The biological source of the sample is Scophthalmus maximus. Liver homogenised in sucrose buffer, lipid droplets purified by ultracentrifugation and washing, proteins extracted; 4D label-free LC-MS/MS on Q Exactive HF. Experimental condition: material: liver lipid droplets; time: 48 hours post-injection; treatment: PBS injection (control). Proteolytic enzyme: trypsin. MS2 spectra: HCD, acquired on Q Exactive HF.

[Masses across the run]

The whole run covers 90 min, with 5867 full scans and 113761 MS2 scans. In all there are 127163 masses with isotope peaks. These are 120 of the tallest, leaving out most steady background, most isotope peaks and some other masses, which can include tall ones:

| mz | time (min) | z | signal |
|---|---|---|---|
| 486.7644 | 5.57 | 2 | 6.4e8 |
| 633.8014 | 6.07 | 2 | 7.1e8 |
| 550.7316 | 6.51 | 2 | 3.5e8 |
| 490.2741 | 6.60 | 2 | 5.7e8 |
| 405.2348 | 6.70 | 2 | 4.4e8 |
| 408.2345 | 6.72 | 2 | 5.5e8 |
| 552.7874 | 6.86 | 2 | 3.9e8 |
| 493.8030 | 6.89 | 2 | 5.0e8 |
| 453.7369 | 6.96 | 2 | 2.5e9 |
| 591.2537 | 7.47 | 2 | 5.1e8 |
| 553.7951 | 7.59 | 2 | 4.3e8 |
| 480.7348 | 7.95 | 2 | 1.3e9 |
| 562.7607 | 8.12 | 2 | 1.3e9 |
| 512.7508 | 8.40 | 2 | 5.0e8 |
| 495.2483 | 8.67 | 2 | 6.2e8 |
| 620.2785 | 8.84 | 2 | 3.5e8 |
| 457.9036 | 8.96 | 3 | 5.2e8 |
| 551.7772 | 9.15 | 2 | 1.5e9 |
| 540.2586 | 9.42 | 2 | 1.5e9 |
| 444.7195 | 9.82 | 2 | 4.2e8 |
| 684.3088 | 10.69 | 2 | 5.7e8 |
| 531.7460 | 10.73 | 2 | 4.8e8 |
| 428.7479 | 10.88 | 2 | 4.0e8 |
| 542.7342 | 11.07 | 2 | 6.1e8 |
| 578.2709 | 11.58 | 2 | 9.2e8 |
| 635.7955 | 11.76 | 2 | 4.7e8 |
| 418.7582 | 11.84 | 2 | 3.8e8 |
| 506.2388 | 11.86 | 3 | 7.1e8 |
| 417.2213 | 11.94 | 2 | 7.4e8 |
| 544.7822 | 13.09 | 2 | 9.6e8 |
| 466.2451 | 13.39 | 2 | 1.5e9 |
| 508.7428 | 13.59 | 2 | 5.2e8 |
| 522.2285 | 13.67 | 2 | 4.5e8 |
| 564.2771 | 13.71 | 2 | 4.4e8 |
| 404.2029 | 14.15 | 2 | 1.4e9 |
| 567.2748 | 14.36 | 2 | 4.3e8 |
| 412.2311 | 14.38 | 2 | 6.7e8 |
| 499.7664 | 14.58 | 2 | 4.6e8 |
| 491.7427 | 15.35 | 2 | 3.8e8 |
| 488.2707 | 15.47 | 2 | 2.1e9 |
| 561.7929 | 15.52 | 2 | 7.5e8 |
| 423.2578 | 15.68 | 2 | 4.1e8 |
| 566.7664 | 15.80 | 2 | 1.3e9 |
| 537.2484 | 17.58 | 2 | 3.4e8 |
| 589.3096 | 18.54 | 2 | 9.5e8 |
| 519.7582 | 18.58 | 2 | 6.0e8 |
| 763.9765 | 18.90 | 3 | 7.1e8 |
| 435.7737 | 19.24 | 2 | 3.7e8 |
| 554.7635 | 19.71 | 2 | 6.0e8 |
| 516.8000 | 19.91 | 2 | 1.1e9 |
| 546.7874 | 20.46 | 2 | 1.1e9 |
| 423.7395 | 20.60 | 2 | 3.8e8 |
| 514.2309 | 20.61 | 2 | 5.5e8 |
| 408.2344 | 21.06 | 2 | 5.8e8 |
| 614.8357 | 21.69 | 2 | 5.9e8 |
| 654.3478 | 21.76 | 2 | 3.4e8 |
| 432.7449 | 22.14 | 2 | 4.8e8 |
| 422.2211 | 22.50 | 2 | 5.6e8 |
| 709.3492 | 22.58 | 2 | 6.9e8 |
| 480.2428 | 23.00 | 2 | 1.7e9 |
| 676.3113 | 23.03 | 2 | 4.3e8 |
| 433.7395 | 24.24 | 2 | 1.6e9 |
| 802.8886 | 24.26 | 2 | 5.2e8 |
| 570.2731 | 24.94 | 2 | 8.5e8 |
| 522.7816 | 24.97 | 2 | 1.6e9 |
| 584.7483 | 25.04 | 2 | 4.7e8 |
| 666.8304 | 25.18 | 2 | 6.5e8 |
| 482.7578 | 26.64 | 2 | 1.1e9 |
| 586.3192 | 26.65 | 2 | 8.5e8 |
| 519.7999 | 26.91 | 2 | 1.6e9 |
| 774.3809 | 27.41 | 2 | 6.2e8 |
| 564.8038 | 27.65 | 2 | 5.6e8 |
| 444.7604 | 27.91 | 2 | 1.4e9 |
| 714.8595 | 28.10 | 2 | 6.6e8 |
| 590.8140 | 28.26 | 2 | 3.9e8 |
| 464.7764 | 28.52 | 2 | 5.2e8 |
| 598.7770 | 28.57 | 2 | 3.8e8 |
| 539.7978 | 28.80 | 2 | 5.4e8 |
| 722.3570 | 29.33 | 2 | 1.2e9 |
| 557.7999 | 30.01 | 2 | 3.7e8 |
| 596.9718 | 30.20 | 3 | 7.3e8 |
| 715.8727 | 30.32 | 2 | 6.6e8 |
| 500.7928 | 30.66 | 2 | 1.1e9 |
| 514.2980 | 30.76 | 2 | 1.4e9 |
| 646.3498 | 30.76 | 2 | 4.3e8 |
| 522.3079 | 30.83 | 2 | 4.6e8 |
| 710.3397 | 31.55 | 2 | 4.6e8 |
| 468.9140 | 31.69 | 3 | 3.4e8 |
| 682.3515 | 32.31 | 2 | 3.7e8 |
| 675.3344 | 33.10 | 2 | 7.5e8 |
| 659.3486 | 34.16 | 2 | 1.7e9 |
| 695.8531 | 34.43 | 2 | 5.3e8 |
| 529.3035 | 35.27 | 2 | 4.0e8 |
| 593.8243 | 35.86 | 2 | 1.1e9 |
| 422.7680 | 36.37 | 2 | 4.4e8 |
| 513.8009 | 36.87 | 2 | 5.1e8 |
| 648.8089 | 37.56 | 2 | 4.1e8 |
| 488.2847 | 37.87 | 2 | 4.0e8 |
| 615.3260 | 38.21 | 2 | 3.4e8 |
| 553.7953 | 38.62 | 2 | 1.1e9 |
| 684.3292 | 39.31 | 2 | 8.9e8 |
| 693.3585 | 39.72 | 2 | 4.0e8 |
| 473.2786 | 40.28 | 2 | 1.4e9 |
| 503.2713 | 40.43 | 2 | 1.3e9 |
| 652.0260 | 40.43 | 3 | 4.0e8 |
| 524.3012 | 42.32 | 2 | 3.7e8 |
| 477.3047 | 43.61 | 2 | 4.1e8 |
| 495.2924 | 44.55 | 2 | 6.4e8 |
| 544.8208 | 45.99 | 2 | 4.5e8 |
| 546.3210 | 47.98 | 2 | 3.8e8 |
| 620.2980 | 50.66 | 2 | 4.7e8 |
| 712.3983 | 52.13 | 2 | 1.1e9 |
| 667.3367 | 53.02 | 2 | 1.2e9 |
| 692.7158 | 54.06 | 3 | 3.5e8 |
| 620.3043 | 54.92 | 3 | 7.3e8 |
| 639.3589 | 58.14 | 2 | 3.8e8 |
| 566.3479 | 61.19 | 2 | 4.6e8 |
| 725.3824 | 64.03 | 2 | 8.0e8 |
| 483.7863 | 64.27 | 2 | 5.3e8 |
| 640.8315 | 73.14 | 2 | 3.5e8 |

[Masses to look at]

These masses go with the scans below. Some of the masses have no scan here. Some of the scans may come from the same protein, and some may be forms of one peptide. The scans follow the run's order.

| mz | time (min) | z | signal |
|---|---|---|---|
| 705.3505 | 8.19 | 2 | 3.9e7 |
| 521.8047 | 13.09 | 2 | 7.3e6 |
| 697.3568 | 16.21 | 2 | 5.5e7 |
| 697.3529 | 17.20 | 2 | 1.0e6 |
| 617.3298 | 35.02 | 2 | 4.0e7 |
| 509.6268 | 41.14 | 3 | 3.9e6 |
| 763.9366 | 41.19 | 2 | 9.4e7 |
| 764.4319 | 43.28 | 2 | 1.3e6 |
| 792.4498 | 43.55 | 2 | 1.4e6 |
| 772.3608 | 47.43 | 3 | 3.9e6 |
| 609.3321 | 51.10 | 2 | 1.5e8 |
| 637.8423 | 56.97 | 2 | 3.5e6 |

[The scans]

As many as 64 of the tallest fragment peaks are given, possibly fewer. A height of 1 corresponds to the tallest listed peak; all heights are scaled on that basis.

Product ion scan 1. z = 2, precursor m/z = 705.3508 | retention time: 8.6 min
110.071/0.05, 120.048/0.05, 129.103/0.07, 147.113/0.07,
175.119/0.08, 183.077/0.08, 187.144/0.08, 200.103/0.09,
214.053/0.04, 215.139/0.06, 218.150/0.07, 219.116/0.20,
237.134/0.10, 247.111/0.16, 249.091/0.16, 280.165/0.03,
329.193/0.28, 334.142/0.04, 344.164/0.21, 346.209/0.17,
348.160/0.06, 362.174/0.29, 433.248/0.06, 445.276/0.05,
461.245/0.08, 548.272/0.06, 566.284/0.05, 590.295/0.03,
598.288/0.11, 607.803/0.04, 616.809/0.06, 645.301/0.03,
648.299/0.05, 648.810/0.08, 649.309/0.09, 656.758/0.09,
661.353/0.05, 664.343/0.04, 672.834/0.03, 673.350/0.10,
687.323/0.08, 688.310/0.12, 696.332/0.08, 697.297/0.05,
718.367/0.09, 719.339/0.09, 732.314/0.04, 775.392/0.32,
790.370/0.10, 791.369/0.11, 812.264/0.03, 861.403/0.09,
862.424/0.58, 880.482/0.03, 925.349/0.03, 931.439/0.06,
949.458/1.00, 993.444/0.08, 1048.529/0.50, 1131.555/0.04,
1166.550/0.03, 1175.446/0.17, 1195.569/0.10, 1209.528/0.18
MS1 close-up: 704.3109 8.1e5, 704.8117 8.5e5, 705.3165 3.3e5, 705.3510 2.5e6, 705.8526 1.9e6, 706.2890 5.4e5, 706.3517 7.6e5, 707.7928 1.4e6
Matched peaks: 147.113 is y1, 218.150 is y2, 346.209 is y4, 445.276 is y5, 661.353 is y7, 718.367 is y8, 775.392 is y9, 862.424 is y10, 949.458 is y11, 1048.529 is y12, 1195.569 is y13, 598.288 is y13++, 648.810 is y14++, 215.139 is b2, 362.174 is b3, 461.245 is b4, 548.272 is b5, 129.103 is y1-H2O, 931.439 is y11-H2O, 566.284 is y13-CH4SO++, 616.809 is y14-CH4SO++, 344.164 is b3-H2O, 187.144 is a2, 433.248 is a4, 673.350 is parent-CH4SO++, 200.103 is internal-GAA, 219.116 is internal-M[Oxidation]V-CO, 247.111 is internal-M[Oxidation]V, 249.091 is internal-TM[Oxidation], 334.142 is internal-M[Oxidation]VS, 348.160 is internal-TM[Oxidation]V, 649.309 is y14++ M+1
Interpretation: ITM[Oxidation]VSSGGSEVGAAK
Confidence in the match: firm, 99%

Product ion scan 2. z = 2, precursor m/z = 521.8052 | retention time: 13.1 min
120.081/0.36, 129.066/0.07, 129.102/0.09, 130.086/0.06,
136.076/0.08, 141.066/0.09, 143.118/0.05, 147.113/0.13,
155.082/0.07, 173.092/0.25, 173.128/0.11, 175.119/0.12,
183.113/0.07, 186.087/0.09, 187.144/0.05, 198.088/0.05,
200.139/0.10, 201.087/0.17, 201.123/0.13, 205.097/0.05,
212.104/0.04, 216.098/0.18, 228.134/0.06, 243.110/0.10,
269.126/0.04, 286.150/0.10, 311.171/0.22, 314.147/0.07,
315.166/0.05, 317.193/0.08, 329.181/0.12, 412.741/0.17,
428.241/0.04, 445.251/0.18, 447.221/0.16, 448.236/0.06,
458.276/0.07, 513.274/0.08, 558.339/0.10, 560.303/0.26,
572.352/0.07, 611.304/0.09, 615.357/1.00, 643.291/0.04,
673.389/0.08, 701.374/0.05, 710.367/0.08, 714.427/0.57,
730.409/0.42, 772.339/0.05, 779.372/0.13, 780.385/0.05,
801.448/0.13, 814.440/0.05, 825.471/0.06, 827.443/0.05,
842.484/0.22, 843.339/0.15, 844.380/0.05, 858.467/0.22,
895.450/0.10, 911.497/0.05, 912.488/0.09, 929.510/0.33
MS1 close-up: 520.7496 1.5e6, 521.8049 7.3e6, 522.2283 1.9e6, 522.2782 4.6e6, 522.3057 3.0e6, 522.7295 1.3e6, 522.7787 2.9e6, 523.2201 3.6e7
Matched peaks: 175.119 is y1, 317.193 is y3, 445.251 is y4, 558.339 is y5, 615.357 is y6, 714.427 is y7, 842.484 is y8, 929.510 is y9, 201.123 is b2, 329.181 is b3, 911.497 is y9-H2O, 912.488 is y9-NH3, 183.113 is b2-H2O, 311.171 is b3-H2O, 173.128 is a2, 198.088 is internal-SQ-H2O, 200.139 is internal-QV-CO, 216.098 is internal-SQ, 228.134 is internal-QV, 315.166 is internal-SQV
Interpretation: ISQVGIQAAR
Confidence in the match: firm, 99%

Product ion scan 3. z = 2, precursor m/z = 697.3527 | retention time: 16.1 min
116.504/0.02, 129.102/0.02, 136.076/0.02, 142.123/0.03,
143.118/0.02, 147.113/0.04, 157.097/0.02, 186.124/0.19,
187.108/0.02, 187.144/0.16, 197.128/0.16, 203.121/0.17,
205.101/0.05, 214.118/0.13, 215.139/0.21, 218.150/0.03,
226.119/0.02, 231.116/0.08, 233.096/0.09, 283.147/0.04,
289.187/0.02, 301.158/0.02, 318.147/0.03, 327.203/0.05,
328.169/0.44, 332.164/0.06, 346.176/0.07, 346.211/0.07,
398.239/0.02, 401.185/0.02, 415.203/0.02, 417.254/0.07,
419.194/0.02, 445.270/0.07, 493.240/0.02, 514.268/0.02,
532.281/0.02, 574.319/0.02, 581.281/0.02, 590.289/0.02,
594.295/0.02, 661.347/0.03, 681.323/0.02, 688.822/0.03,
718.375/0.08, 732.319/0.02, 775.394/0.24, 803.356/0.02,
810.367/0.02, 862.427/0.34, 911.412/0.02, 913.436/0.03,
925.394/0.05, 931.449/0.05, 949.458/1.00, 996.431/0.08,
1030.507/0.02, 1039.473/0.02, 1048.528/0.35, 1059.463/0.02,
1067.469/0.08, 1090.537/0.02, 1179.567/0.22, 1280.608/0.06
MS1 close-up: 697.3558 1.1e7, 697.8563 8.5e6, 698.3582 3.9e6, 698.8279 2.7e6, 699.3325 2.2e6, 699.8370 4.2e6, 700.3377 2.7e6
Relative to scan 1, the neutral mass is about 16.00 Da lighter. The peaks in common include scan 1's y2, y4, y7, y8, y9, y10, y11 and y12. Shifted by that mass, divided by the ion's charge: that scan's b3 to 346.176, b5 to 532.281, y13 to 1179.567, y13++ to 590.289.
Matched peaks: 147.113 is y1, 218.150 is y2, 289.187 is y3, 346.211 is y4, 574.319 is y6, 661.347 is y7, 718.375 is y8, 775.394 is y9, 862.427 is y10, 949.458 is y11, 1048.528 is y12, 1179.567 is y13, 590.289 is y13++, 1280.608 is y14, 215.139 is b2, 346.176 is b3, 532.281 is b5, 129.102 is y1-H2O, 931.449 is y11-H2O, 581.281 is y13-H2O++, 197.128 is b2-H2O, 328.169 is b3-H2O, 514.268 is b5-H2O, 187.144 is a2, 157.097 is internal-VG, 187.108 is internal-VS, 203.121 is internal-MV-CO, 205.101 is internal-TM-CO, 231.116 is internal-MV, 233.096 is internal-TM, 318.147 is internal-MVS, 332.164 is internal-TMV, 419.194 is internal-TMVS
Interpretation: ITMVSSGGSEVGAAK
Confidence in the match: firm, 99%

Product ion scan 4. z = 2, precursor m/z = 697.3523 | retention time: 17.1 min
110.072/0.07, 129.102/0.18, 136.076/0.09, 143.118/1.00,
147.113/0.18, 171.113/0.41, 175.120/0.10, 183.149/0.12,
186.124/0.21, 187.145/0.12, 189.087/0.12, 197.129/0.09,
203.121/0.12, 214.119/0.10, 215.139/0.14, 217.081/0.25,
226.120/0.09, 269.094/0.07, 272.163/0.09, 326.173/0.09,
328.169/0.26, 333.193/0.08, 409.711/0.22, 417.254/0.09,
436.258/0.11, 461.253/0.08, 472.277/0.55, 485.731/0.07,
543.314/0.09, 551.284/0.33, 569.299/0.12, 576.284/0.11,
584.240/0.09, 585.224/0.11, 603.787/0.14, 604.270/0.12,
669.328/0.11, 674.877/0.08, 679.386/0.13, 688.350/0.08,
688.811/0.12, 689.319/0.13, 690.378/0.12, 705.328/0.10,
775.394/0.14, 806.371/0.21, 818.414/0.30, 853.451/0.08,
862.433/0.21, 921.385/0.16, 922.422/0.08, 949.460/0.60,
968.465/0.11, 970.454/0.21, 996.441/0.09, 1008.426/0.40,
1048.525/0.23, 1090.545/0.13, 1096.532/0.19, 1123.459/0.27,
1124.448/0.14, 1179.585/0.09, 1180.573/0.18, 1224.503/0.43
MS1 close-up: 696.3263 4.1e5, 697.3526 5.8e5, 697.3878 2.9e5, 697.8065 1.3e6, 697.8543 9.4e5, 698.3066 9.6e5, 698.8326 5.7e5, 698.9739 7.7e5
Same precursor as scan 3. Recurring here: scan 3's b2, y1, y9, y10, y11, y12 and y13.
Matched peaks: 147.113 is y1, 775.394 is y9, 862.433 is y10, 949.460 is y11, 1048.525 is y12, 1179.585 is y13, 215.139 is b2, 129.102 is y1-H2O, 272.163 is y3-NH3, 197.129 is b2-H2O, 328.169 is b3-H2O, 187.145 is a2, 688.350 is parent-H2O++
Interpretation: ITMVSSGGSEVGAAK
Confidence in the match: good, 90%

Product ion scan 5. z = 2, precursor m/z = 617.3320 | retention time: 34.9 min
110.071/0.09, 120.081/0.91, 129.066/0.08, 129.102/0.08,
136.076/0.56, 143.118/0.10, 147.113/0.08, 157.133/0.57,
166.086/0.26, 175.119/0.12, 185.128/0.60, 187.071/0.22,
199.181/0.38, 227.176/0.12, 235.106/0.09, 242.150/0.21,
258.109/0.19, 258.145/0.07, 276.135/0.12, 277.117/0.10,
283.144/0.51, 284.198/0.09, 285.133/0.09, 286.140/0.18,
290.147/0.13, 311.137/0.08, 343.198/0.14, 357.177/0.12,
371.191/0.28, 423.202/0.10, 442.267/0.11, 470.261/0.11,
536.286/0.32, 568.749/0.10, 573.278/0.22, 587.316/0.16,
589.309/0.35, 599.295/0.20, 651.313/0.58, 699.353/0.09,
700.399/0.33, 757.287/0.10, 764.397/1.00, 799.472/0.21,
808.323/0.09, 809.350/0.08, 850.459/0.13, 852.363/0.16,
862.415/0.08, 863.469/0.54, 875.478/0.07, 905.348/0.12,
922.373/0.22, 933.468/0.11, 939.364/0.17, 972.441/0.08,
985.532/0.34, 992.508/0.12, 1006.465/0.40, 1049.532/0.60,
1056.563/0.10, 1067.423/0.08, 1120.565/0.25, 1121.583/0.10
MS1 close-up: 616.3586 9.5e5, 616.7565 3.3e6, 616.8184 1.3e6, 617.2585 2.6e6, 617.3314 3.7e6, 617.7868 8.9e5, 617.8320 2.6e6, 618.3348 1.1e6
Matched peaks: 175.119 is y1, 423.202 is y3, 536.286 is y4, 651.313 is y5, 764.397 is y6, 863.469 is y7, 992.508 is y8, 1049.532 is y9, 1120.565 is y10, 185.128 is b2, 242.150 is b3, 371.191 is b4, 470.261 is b5, 587.316 is y5-CH4SO, 700.399 is y6-CH4SO, 799.472 is y7-CH4SO, 985.532 is y9-CH4SO, 1056.563 is y10-CH4SO, 157.133 is a2, 343.198 is a4, 442.267 is a5, 258.109 is internal-AGE, 286.140 is internal-GEV, 357.177 is internal-AGEV
Interpretation: LAGEVLDIM[Oxidation]TR
Confidence in the match: firm, 99%

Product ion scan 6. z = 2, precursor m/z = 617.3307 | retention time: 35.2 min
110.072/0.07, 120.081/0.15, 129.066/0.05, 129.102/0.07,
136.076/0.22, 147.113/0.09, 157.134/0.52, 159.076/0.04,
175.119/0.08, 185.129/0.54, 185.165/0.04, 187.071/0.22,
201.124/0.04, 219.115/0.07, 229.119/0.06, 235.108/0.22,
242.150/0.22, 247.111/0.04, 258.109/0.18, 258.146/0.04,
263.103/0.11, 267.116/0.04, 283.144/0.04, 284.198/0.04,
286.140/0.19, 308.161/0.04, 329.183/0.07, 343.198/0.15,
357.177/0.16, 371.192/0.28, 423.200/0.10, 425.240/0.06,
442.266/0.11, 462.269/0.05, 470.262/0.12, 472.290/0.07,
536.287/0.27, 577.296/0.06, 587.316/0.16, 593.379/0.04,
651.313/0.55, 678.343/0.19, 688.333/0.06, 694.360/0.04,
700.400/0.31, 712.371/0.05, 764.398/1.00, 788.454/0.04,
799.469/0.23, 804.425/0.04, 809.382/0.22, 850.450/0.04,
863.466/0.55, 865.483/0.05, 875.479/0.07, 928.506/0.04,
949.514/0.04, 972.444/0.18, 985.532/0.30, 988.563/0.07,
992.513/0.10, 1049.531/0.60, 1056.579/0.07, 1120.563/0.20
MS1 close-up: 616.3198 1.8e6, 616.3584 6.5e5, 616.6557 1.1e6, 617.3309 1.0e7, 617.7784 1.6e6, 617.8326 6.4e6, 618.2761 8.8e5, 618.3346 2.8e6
Same precursor as scan 5 and at about the same time. The peaks in common include scan 5's y3, y4, y5, y6, y7, y8, y9 and y10.
Matched peaks: 175.119 is y1, 423.200 is y3, 536.287 is y4, 651.313 is y5, 764.398 is y6, 863.466 is y7, 992.513 is y8, 1049.531 is y9, 1120.563 is y10, 185.129 is b2, 242.150 is b3, 371.192 is b4, 470.262 is b5, 472.290 is y4-CH4SO, 587.316 is y5-CH4SO, 700.400 is y6-CH4SO, 799.469 is y7-CH4SO, 928.506 is y8-CH4SO, 985.532 is y9-CH4SO, 157.134 is a2, 343.198 is a4, 442.266 is a5, 129.066 is internal-AG, 159.076 is internal-GE-CO, 187.071 is internal-GE, 201.124 is internal-EV-CO, 229.119 is internal-EV, 258.109 is internal-AGE, 286.140 is internal-GEV, 357.177 is internal-AGEV
Interpretation: LAGEVLDIM[Oxidation]TR
Confidence in the match: firm, 99%

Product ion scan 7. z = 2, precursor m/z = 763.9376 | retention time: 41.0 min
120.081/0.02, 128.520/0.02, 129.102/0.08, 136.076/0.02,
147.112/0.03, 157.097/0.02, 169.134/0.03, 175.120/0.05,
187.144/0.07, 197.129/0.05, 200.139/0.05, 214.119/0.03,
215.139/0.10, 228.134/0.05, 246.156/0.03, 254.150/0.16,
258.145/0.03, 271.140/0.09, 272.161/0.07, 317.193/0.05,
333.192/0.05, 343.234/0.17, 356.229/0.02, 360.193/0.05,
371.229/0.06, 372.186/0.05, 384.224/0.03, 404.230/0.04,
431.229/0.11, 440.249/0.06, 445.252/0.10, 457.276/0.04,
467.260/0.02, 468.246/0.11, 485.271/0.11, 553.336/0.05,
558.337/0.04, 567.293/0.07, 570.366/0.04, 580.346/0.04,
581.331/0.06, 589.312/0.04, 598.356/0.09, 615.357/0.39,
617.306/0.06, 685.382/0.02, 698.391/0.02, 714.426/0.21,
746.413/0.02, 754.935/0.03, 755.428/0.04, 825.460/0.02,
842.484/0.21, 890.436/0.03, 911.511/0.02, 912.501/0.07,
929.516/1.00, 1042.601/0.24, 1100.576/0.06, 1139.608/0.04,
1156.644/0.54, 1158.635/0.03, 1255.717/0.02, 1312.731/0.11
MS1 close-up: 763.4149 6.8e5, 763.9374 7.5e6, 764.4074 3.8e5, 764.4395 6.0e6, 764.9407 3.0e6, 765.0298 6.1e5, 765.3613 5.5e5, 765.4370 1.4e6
Against scan 2, this peptide measures about 484.26 Da heavier. Recurring here: scan 2's y1, y3, y4, y5, y6, y7, y8 and y9. Shifted by that mass: that scan's b2 to 685.382 (b7 here).
Matched peaks: 175.120 is y1, 246.156 is y2, 317.193 is y3, 445.252 is y4, 558.337 is y5, 615.357 is y6, 714.426 is y7, 842.484 is y8, 929.516 is y9, 1042.601 is y10, 1156.644 is y11, 1255.717 is y12, 1312.731 is y13, 215.139 is b2, 272.161 is b3, 371.229 is b4, 485.271 is b5, 598.356 is b6, 685.382 is b7, 825.460 is y8-NH3, 911.511 is y9-H2O, 1139.608 is y11-NH3, 698.391 is y14-H2O++, 197.129 is b2-H2O, 254.150 is b3-H2O, 467.260 is b5-H2O, 468.246 is b5-NH3, 580.346 is b6-H2O, 581.331 is b6-NH3, 187.144 is a2, 343.234 is a4, 457.276 is a5, 754.935 is parent-H2O++, 755.428 is parent-NH3++, 129.102 is internal-GV-CO, 157.097 is internal-GV, 200.139 is internal-NI-CO, 214.119 is internal-VN, 228.134 is internal-NI, 258.145 is internal-TGV, 271.140 is internal-GVN, 372.186 is internal-TGVN, 384.224 is internal-GVNI
Interpretation: LTGVNISQVGIQAAR
Confidence in the match: firm, 99%

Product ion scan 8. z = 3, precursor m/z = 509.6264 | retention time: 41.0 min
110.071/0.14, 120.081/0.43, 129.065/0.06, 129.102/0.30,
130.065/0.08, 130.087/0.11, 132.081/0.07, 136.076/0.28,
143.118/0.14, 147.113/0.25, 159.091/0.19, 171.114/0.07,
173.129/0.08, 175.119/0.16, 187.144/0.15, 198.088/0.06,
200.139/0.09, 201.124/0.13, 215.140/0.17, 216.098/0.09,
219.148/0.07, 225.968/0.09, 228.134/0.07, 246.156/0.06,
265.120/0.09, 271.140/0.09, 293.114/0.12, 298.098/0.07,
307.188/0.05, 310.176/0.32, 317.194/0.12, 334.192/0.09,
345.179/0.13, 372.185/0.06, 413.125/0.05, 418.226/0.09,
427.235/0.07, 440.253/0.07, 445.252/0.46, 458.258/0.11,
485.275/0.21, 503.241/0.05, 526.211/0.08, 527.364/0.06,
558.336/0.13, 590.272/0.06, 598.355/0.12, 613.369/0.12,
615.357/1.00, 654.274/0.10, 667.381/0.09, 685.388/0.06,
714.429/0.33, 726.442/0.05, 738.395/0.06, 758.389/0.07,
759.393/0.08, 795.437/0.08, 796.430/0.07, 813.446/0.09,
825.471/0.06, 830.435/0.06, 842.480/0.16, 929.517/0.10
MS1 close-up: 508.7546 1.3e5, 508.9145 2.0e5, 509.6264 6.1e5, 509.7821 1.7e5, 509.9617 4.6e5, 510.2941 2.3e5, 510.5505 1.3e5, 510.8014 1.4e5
The same neutral mass as scan 7, at another charge and at about the same time. Shared peaks include that scan's y2, y3, y4, y5, y6, y7, y8 and y9.
Matched peaks: 175.119 is y1, 246.156 is y2, 317.194 is y3, 445.252 is y4, 558.336 is y5, 615.357 is y6, 714.429 is y7, 842.480 is y8, 929.517 is y9, 215.140 is b2, 485.275 is b5, 598.355 is b6, 685.388 is b7, 813.446 is b8, 667.381 is b7-H2O, 795.437 is b8-H2O, 187.144 is a2, 143.118 is internal-GI-CO, 171.114 is internal-GI, 173.129 is internal-IS-CO, 198.088 is internal-SQ-H2O, 200.139 is internal-NI-CO, 201.124 is internal-IS, 216.098 is internal-SQ, 228.134 is internal-NI, 271.140 is internal-GVN, 372.185 is internal-TGVN
Interpretation: LTGVNISQVGIQAAR
Confidence in the match: firm, 99%

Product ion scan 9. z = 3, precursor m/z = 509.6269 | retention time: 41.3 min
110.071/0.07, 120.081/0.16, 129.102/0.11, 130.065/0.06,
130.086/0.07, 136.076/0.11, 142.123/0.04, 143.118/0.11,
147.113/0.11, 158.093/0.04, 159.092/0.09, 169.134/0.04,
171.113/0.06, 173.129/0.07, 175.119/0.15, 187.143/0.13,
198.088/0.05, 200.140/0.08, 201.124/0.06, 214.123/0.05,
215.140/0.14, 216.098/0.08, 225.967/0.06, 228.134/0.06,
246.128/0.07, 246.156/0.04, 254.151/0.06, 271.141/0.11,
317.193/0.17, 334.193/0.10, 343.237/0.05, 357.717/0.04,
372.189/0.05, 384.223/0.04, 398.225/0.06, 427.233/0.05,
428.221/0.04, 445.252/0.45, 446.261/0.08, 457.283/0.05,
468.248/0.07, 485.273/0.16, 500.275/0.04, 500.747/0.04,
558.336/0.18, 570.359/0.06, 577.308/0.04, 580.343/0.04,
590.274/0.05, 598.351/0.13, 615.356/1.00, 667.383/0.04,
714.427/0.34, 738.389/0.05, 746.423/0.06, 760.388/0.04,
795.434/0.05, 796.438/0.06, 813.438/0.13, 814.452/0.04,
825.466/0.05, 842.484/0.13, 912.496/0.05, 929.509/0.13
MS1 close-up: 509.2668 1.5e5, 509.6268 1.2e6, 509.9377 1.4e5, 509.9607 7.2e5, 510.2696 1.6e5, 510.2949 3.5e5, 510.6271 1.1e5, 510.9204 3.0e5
The same precursor as scan 8 and at about the same time. Recurring here: that scan's y2, y3, y4, y5, y6, y7, y8 and y9.
Matched peaks: 175.119 is y1, 246.156 is y2, 317.193 is y3, 445.252 is y4, 558.336 is y5, 615.356 is y6, 714.427 is y7, 357.717 is y7++, 842.484 is y8, 929.509 is y9, 215.140 is b2, 485.273 is b5, 598.351 is b6, 158.093 is y1-NH3, 428.221 is y4-NH3, 825.466 is y8-NH3, 912.496 is y9-NH3, 254.151 is b3-H2O, 468.248 is b5-NH3, 580.343 is b6-H2O, 667.383 is b7-H2O, 795.434 is b8-H2O, 187.143 is a2, 570.359 is a6, 143.118 is internal-GI-CO, 171.113 is internal-GI, 173.129 is internal-IS-CO, 198.088 is internal-SQ-H2O, 200.140 is internal-NI-CO, 201.124 is internal-IS, 216.098 is internal-SQ, 228.134 is internal-NI, 271.141 is internal-GVN, 372.189 is internal-TGVN, 384.223 is internal-GVNI
Interpretation: LTGVNISQVGIQAAR
Confidence in the match: firm, 99%

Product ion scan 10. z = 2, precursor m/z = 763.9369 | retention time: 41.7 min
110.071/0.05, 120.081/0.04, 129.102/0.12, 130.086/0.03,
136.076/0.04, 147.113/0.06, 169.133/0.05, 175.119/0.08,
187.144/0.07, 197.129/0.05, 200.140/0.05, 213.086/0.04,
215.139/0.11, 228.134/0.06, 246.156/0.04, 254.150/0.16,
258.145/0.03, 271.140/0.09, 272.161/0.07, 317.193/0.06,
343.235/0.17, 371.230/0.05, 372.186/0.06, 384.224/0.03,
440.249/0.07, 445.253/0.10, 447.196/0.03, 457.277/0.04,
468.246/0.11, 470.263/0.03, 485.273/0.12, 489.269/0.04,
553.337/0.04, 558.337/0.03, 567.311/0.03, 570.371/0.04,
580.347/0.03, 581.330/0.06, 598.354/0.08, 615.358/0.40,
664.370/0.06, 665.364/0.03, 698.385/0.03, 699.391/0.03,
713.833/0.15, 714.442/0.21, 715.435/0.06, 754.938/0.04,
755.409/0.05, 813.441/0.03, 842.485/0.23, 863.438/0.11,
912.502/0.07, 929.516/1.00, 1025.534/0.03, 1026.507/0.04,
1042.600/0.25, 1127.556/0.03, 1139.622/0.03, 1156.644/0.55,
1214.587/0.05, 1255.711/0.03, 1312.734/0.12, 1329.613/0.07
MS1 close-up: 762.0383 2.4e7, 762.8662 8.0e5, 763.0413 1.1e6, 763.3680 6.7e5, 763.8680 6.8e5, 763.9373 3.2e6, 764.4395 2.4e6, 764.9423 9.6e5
The same neutral mass as scan 9, in a different charge state and at about the same time. Shared peaks include scan 9's y1, y2, y3, y4, y5, y6, y8 and y9.
Matched peaks: 175.119 is y1, 246.156 is y2, 317.193 is y3, 445.253 is y4, 558.337 is y5, 615.358 is y6, 842.485 is y8, 929.516 is y9, 1042.600 is y10, 1156.644 is y11, 1255.711 is y12, 1312.734 is y13, 215.139 is b2, 272.161 is b3, 371.230 is b4, 485.273 is b5, 598.354 is b6, 813.441 is b8, 1139.622 is y11-NH3, 698.385 is y14-H2O++, 197.129 is b2-H2O, 254.150 is b3-H2O, 468.246 is b5-NH3, 580.347 is b6-H2O, 581.330 is b6-NH3, 187.144 is a2, 343.235 is a4, 457.277 is a5, 754.938 is parent-H2O++, 200.140 is internal-NI-CO, 228.134 is internal-NI, 258.145 is internal-TGV, 271.140 is internal-GVN, 372.186 is internal-TGVN, 384.224 is internal-GVNI
Interpretation: LTGVNISQVGIQAAR
Confidence in the match: firm, 99%

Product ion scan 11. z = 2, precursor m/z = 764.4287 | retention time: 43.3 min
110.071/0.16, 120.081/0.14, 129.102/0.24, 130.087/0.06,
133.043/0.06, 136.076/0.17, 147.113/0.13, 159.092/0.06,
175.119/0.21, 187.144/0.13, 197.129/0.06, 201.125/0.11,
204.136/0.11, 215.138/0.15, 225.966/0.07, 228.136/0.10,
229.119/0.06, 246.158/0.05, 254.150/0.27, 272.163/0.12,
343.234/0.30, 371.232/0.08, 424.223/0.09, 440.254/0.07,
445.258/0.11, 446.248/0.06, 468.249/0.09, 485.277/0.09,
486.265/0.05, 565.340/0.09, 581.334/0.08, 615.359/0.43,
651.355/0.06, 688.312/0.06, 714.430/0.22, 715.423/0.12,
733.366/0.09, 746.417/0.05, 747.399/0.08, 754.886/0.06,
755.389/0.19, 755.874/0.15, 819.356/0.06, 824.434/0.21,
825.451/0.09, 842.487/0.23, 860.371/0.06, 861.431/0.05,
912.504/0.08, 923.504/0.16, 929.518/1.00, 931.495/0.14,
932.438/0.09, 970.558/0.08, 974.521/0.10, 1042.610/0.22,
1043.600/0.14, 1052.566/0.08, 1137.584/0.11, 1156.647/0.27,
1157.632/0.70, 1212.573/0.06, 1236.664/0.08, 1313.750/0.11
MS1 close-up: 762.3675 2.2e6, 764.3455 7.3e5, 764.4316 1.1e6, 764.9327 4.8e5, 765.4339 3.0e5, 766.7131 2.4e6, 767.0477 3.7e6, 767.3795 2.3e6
Relative to scan 7, the neutral mass is about 0.98 Da heavier. Recurring here: that scan's y1, y2, y4, y6, y7, y8, y9 and y10. Shifted by that mass: scan 7's b5 to 486.265, y11 to 1157.632.
Matched peaks: 175.119 is y1, 246.158 is y2, 445.258 is y4, 615.359 is y6, 714.430 is y7, 842.487 is y8, 929.518 is y9, 1042.610 is y10, 1157.632 is y11, 1313.750 is y13, 215.138 is b2, 272.163 is b3, 371.232 is b4, 486.265 is b5, 825.451 is y8-NH3, 912.504 is y9-NH3, 197.129 is b2-H2O, 254.150 is b3-H2O, 468.249 is b5-H2O, 581.334 is b6-H2O, 187.144 is a2, 343.234 is a4, 201.125 is internal-IS, 228.136 is internal-QV, 229.119 is internal-N[Deamidated]I
Interpretation: LTGVN[Deamidated]ISQVGIQAAR
Confidence in the match: good, 90%

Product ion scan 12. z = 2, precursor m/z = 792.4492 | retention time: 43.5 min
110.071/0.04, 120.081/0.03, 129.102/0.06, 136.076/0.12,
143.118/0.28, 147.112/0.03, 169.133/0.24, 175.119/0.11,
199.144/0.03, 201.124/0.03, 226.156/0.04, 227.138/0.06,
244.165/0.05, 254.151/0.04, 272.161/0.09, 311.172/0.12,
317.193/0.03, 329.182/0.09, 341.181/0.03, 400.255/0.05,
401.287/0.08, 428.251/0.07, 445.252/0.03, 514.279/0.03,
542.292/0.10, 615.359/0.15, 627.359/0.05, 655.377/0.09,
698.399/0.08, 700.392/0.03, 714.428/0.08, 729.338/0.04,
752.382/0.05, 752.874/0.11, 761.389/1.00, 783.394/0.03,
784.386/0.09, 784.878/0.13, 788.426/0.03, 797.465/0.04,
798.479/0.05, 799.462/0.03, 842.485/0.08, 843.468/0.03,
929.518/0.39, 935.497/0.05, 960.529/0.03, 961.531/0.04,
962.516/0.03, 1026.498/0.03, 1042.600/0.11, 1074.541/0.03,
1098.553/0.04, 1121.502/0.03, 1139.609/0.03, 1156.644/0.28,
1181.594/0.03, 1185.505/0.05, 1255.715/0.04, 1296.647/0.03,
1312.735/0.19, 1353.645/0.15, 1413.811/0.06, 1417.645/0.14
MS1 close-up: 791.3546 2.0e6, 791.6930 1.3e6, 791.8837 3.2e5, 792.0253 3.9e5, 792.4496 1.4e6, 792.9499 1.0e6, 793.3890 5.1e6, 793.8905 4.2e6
Relative to scan 7, this peptide measures about 57.02 Da heavier. Recurring here: that scan's y6, y7, y8, y9, y10, y11, y12 and y13. Moved by the same mass: that scan's b2 to 272.161, b3 to 329.182, b4 to 428.251, b5 to 542.292, b6 to 655.377.
Matched peaks: 175.119 is y1, 317.193 is y3, 445.252 is y4, 615.359 is y6, 714.428 is y7, 842.485 is y8, 929.518 is y9, 1042.600 is y10, 1156.644 is y11, 1255.715 is y12, 1312.735 is y13, 272.161 is b2, 329.182 is b3, 428.251 is b4, 542.292 is b5, 655.377 is b6, 1139.609 is y11-NH3, 254.151 is b2-H2O, 311.172 is b3-H2O, 143.118 is a1, 244.165 is a2, 400.255 is a4, 201.124 is internal-IS
Interpretation: [Carbamidomethyl]-LTGVNISQVGIQAAR
Confidence in the match: fair, 70%
Alternative assignments: none of these, speculative, 30%

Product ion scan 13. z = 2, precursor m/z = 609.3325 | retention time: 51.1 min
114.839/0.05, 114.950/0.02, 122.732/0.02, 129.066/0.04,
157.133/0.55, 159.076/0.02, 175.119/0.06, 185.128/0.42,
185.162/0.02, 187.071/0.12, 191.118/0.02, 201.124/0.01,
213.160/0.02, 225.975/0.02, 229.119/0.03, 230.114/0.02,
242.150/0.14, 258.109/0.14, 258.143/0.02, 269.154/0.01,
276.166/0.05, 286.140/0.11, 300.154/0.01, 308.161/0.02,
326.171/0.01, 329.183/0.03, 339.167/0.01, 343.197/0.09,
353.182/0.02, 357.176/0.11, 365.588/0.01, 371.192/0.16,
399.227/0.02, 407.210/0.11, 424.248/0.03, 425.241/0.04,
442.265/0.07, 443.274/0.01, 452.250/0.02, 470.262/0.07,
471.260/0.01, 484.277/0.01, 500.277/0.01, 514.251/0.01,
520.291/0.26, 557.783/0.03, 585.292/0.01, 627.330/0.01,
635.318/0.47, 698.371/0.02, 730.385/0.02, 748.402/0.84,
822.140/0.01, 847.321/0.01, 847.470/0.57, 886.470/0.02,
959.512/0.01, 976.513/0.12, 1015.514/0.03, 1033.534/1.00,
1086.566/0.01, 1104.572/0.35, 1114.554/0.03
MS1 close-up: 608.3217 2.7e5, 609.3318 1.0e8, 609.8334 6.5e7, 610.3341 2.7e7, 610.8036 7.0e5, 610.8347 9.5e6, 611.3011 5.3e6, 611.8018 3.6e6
Relative to scan 6, the neutral mass is about 16.00 Da lighter. The peaks in common include that scan's b2, b3, b4, b5 and y1. Shifted by that mass: that scan's y3 to 407.210, y4 to 520.291, y5 to 635.318, y6 to 748.402, y7 to 847.470.
Matched peaks: 175.119 is y1, 276.166 is y2, 407.210 is y3, 520.291 is y4, 635.318 is y5, 748.402 is y6, 847.470 is y7, 976.513 is y8, 1033.534 is y9, 1104.572 is y10, 185.128 is b2, 242.150 is b3, 371.192 is b4, 470.262 is b5, 698.371 is b7, 730.385 is y6-H2O, 1086.566 is y10-H2O, 353.182 is b4-H2O, 452.250 is b5-H2O, 157.133 is a2, 343.197 is a4, 442.265 is a5, 129.066 is internal-AG, 159.076 is internal-GE-CO, 187.071 is internal-GE, 201.124 is internal-EV-CO, 213.160 is internal-VL, 229.119 is internal-EV, 258.109 is internal-AGE, 286.140 is internal-GEV, 357.176 is internal-AGEV, 399.227 is internal-GEVL
Interpretation: LAGEVLDIMTR
Confidence in the match: firm, 99%

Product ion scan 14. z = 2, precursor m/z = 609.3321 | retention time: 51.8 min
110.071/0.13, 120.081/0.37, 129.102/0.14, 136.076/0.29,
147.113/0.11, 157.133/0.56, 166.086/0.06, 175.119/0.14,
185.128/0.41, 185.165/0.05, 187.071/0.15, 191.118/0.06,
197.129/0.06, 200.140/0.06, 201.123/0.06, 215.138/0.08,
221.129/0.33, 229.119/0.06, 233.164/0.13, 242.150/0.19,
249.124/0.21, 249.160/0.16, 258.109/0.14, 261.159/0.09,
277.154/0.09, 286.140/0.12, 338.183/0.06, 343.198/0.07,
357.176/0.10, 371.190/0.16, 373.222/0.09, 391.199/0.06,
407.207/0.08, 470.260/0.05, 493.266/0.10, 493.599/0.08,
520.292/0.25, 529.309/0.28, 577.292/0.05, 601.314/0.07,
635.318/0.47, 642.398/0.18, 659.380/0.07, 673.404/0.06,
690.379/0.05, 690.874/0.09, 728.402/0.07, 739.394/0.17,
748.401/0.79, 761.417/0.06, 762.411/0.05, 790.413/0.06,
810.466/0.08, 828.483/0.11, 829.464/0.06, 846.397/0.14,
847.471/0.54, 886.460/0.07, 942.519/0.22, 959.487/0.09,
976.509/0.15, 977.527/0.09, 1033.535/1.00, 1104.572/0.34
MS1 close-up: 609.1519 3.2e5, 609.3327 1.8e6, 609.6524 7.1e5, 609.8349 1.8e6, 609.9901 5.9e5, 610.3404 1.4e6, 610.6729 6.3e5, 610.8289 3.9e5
Same precursor as scan 13. The peaks in common include that scan's y3, y4, y5, y6, y7, y8, y9 and y10.
Matched peaks: 175.119 is y1, 407.207 is y3, 520.292 is y4, 635.318 is y5, 748.401 is y6, 847.471 is y7, 976.509 is y8, 1033.535 is y9, 1104.572 is y10, 185.128 is b2, 242.150 is b3, 371.190 is b4, 470.260 is b5, 829.464 is y7-H2O, 959.487 is y8-NH3, 157.133 is a2, 343.198 is a4, 187.071 is internal-GE, 201.123 is internal-EV-CO, 229.119 is internal-EV, 258.109 is internal-AGE, 286.140 is internal-GEV, 357.176 is internal-AGEV
Interpretation: LAGEVLDIMTR
Confidence in the match: firm, 99%

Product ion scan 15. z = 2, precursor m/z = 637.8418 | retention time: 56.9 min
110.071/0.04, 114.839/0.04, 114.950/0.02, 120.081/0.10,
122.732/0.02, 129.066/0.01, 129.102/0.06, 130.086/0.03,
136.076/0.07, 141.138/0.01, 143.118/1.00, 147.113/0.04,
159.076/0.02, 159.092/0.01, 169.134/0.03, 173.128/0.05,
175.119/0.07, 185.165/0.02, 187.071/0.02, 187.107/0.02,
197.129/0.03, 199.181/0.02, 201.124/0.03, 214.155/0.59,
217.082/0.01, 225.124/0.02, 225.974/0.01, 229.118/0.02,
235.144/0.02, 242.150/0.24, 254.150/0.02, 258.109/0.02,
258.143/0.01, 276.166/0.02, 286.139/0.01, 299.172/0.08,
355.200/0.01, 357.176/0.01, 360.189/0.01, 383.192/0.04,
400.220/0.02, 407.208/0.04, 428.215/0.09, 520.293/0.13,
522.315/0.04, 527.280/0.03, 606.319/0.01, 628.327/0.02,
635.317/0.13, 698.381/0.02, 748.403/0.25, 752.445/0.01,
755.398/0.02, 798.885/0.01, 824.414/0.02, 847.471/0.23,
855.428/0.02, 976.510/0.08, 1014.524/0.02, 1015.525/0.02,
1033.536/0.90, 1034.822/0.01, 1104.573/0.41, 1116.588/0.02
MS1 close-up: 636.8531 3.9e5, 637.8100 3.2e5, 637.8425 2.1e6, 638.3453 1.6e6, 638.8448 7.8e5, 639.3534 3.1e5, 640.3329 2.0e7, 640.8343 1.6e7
Against scan 13, this peptide measures about 57.02 Da heavier. Recurring here: that scan's y3, y4, y5, y6, y7, y8, y9 and y10. Shifted by that mass: that scan's b2 to 242.150, b3 to 299.172, b4 to 428.215, b5 to 527.280, b7 to 755.398.
Matched peaks: 175.119 is y1, 276.166 is y2, 407.208 is y3, 520.293 is y4, 635.317 is y5, 748.403 is y6, 847.471 is y7, 976.510 is y8, 1033.536 is y9, 1104.573 is y10, 242.150 is b2, 299.172 is b3, 428.215 is b4, 527.280 is b5, 755.398 is b7, 1015.525 is y9-H2O, 143.118 is a1, 214.155 is a2, 400.220 is a4, 129.066 is internal-AG, 159.076 is internal-GE-CO, 187.071 is internal-GE, 201.124 is internal-EV-CO, 229.118 is internal-EV, 258.109 is internal-AGE, 286.139 is internal-GEV, 357.176 is internal-AGEV
Interpretation: [Carbamidomethyl]-LAGEVLDIMTR
Confidence in the match: fair, 75%
Alternative assignments: none of these, speculative, 25%

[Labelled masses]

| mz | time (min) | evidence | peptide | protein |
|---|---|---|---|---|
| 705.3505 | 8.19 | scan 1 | ITM[Oxidation]VSSGGSEVGAAK | flot1b |
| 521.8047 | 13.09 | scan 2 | ISQVGIQAAR | flot1b |
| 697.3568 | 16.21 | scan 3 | ITMVSSGGSEVGAAK | flot1b |
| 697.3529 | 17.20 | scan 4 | ITMVSSGGSEVGAAK | flot1b |
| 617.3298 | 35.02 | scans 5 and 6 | LAGEVLDIM[Oxidation]TR | flot1b |
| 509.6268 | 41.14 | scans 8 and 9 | LTGVNISQVGIQAAR | flot1b |
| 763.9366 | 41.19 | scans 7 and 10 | LTGVNISQVGIQAAR | flot1b |
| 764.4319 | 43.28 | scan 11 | LTGVN[Deamidated]ISQVGIQAAR | flot1b |
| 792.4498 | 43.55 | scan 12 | [Carbamidomethyl]-LTGVNISQVGIQAAR (uncertain) | flot1b, if the peptide is right |
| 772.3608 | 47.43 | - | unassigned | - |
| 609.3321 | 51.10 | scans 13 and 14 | LAGEVLDIMTR | flot1b |
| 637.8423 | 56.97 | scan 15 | [Carbamidomethyl]-LAGEVLDIMTR (uncertain) | flot1b, if the peptide is right |

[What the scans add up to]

- Scans 1, 2, 3, 4, 5, 6, 7, 8, 9, 10, 11, 13 and 14: 4 peptides of Flotillin (flot1b, A0A2U9AXL7). These scans cover residues 378-403 and 411-425 of its 427 residues. Scans 12 and 15 may belong here too.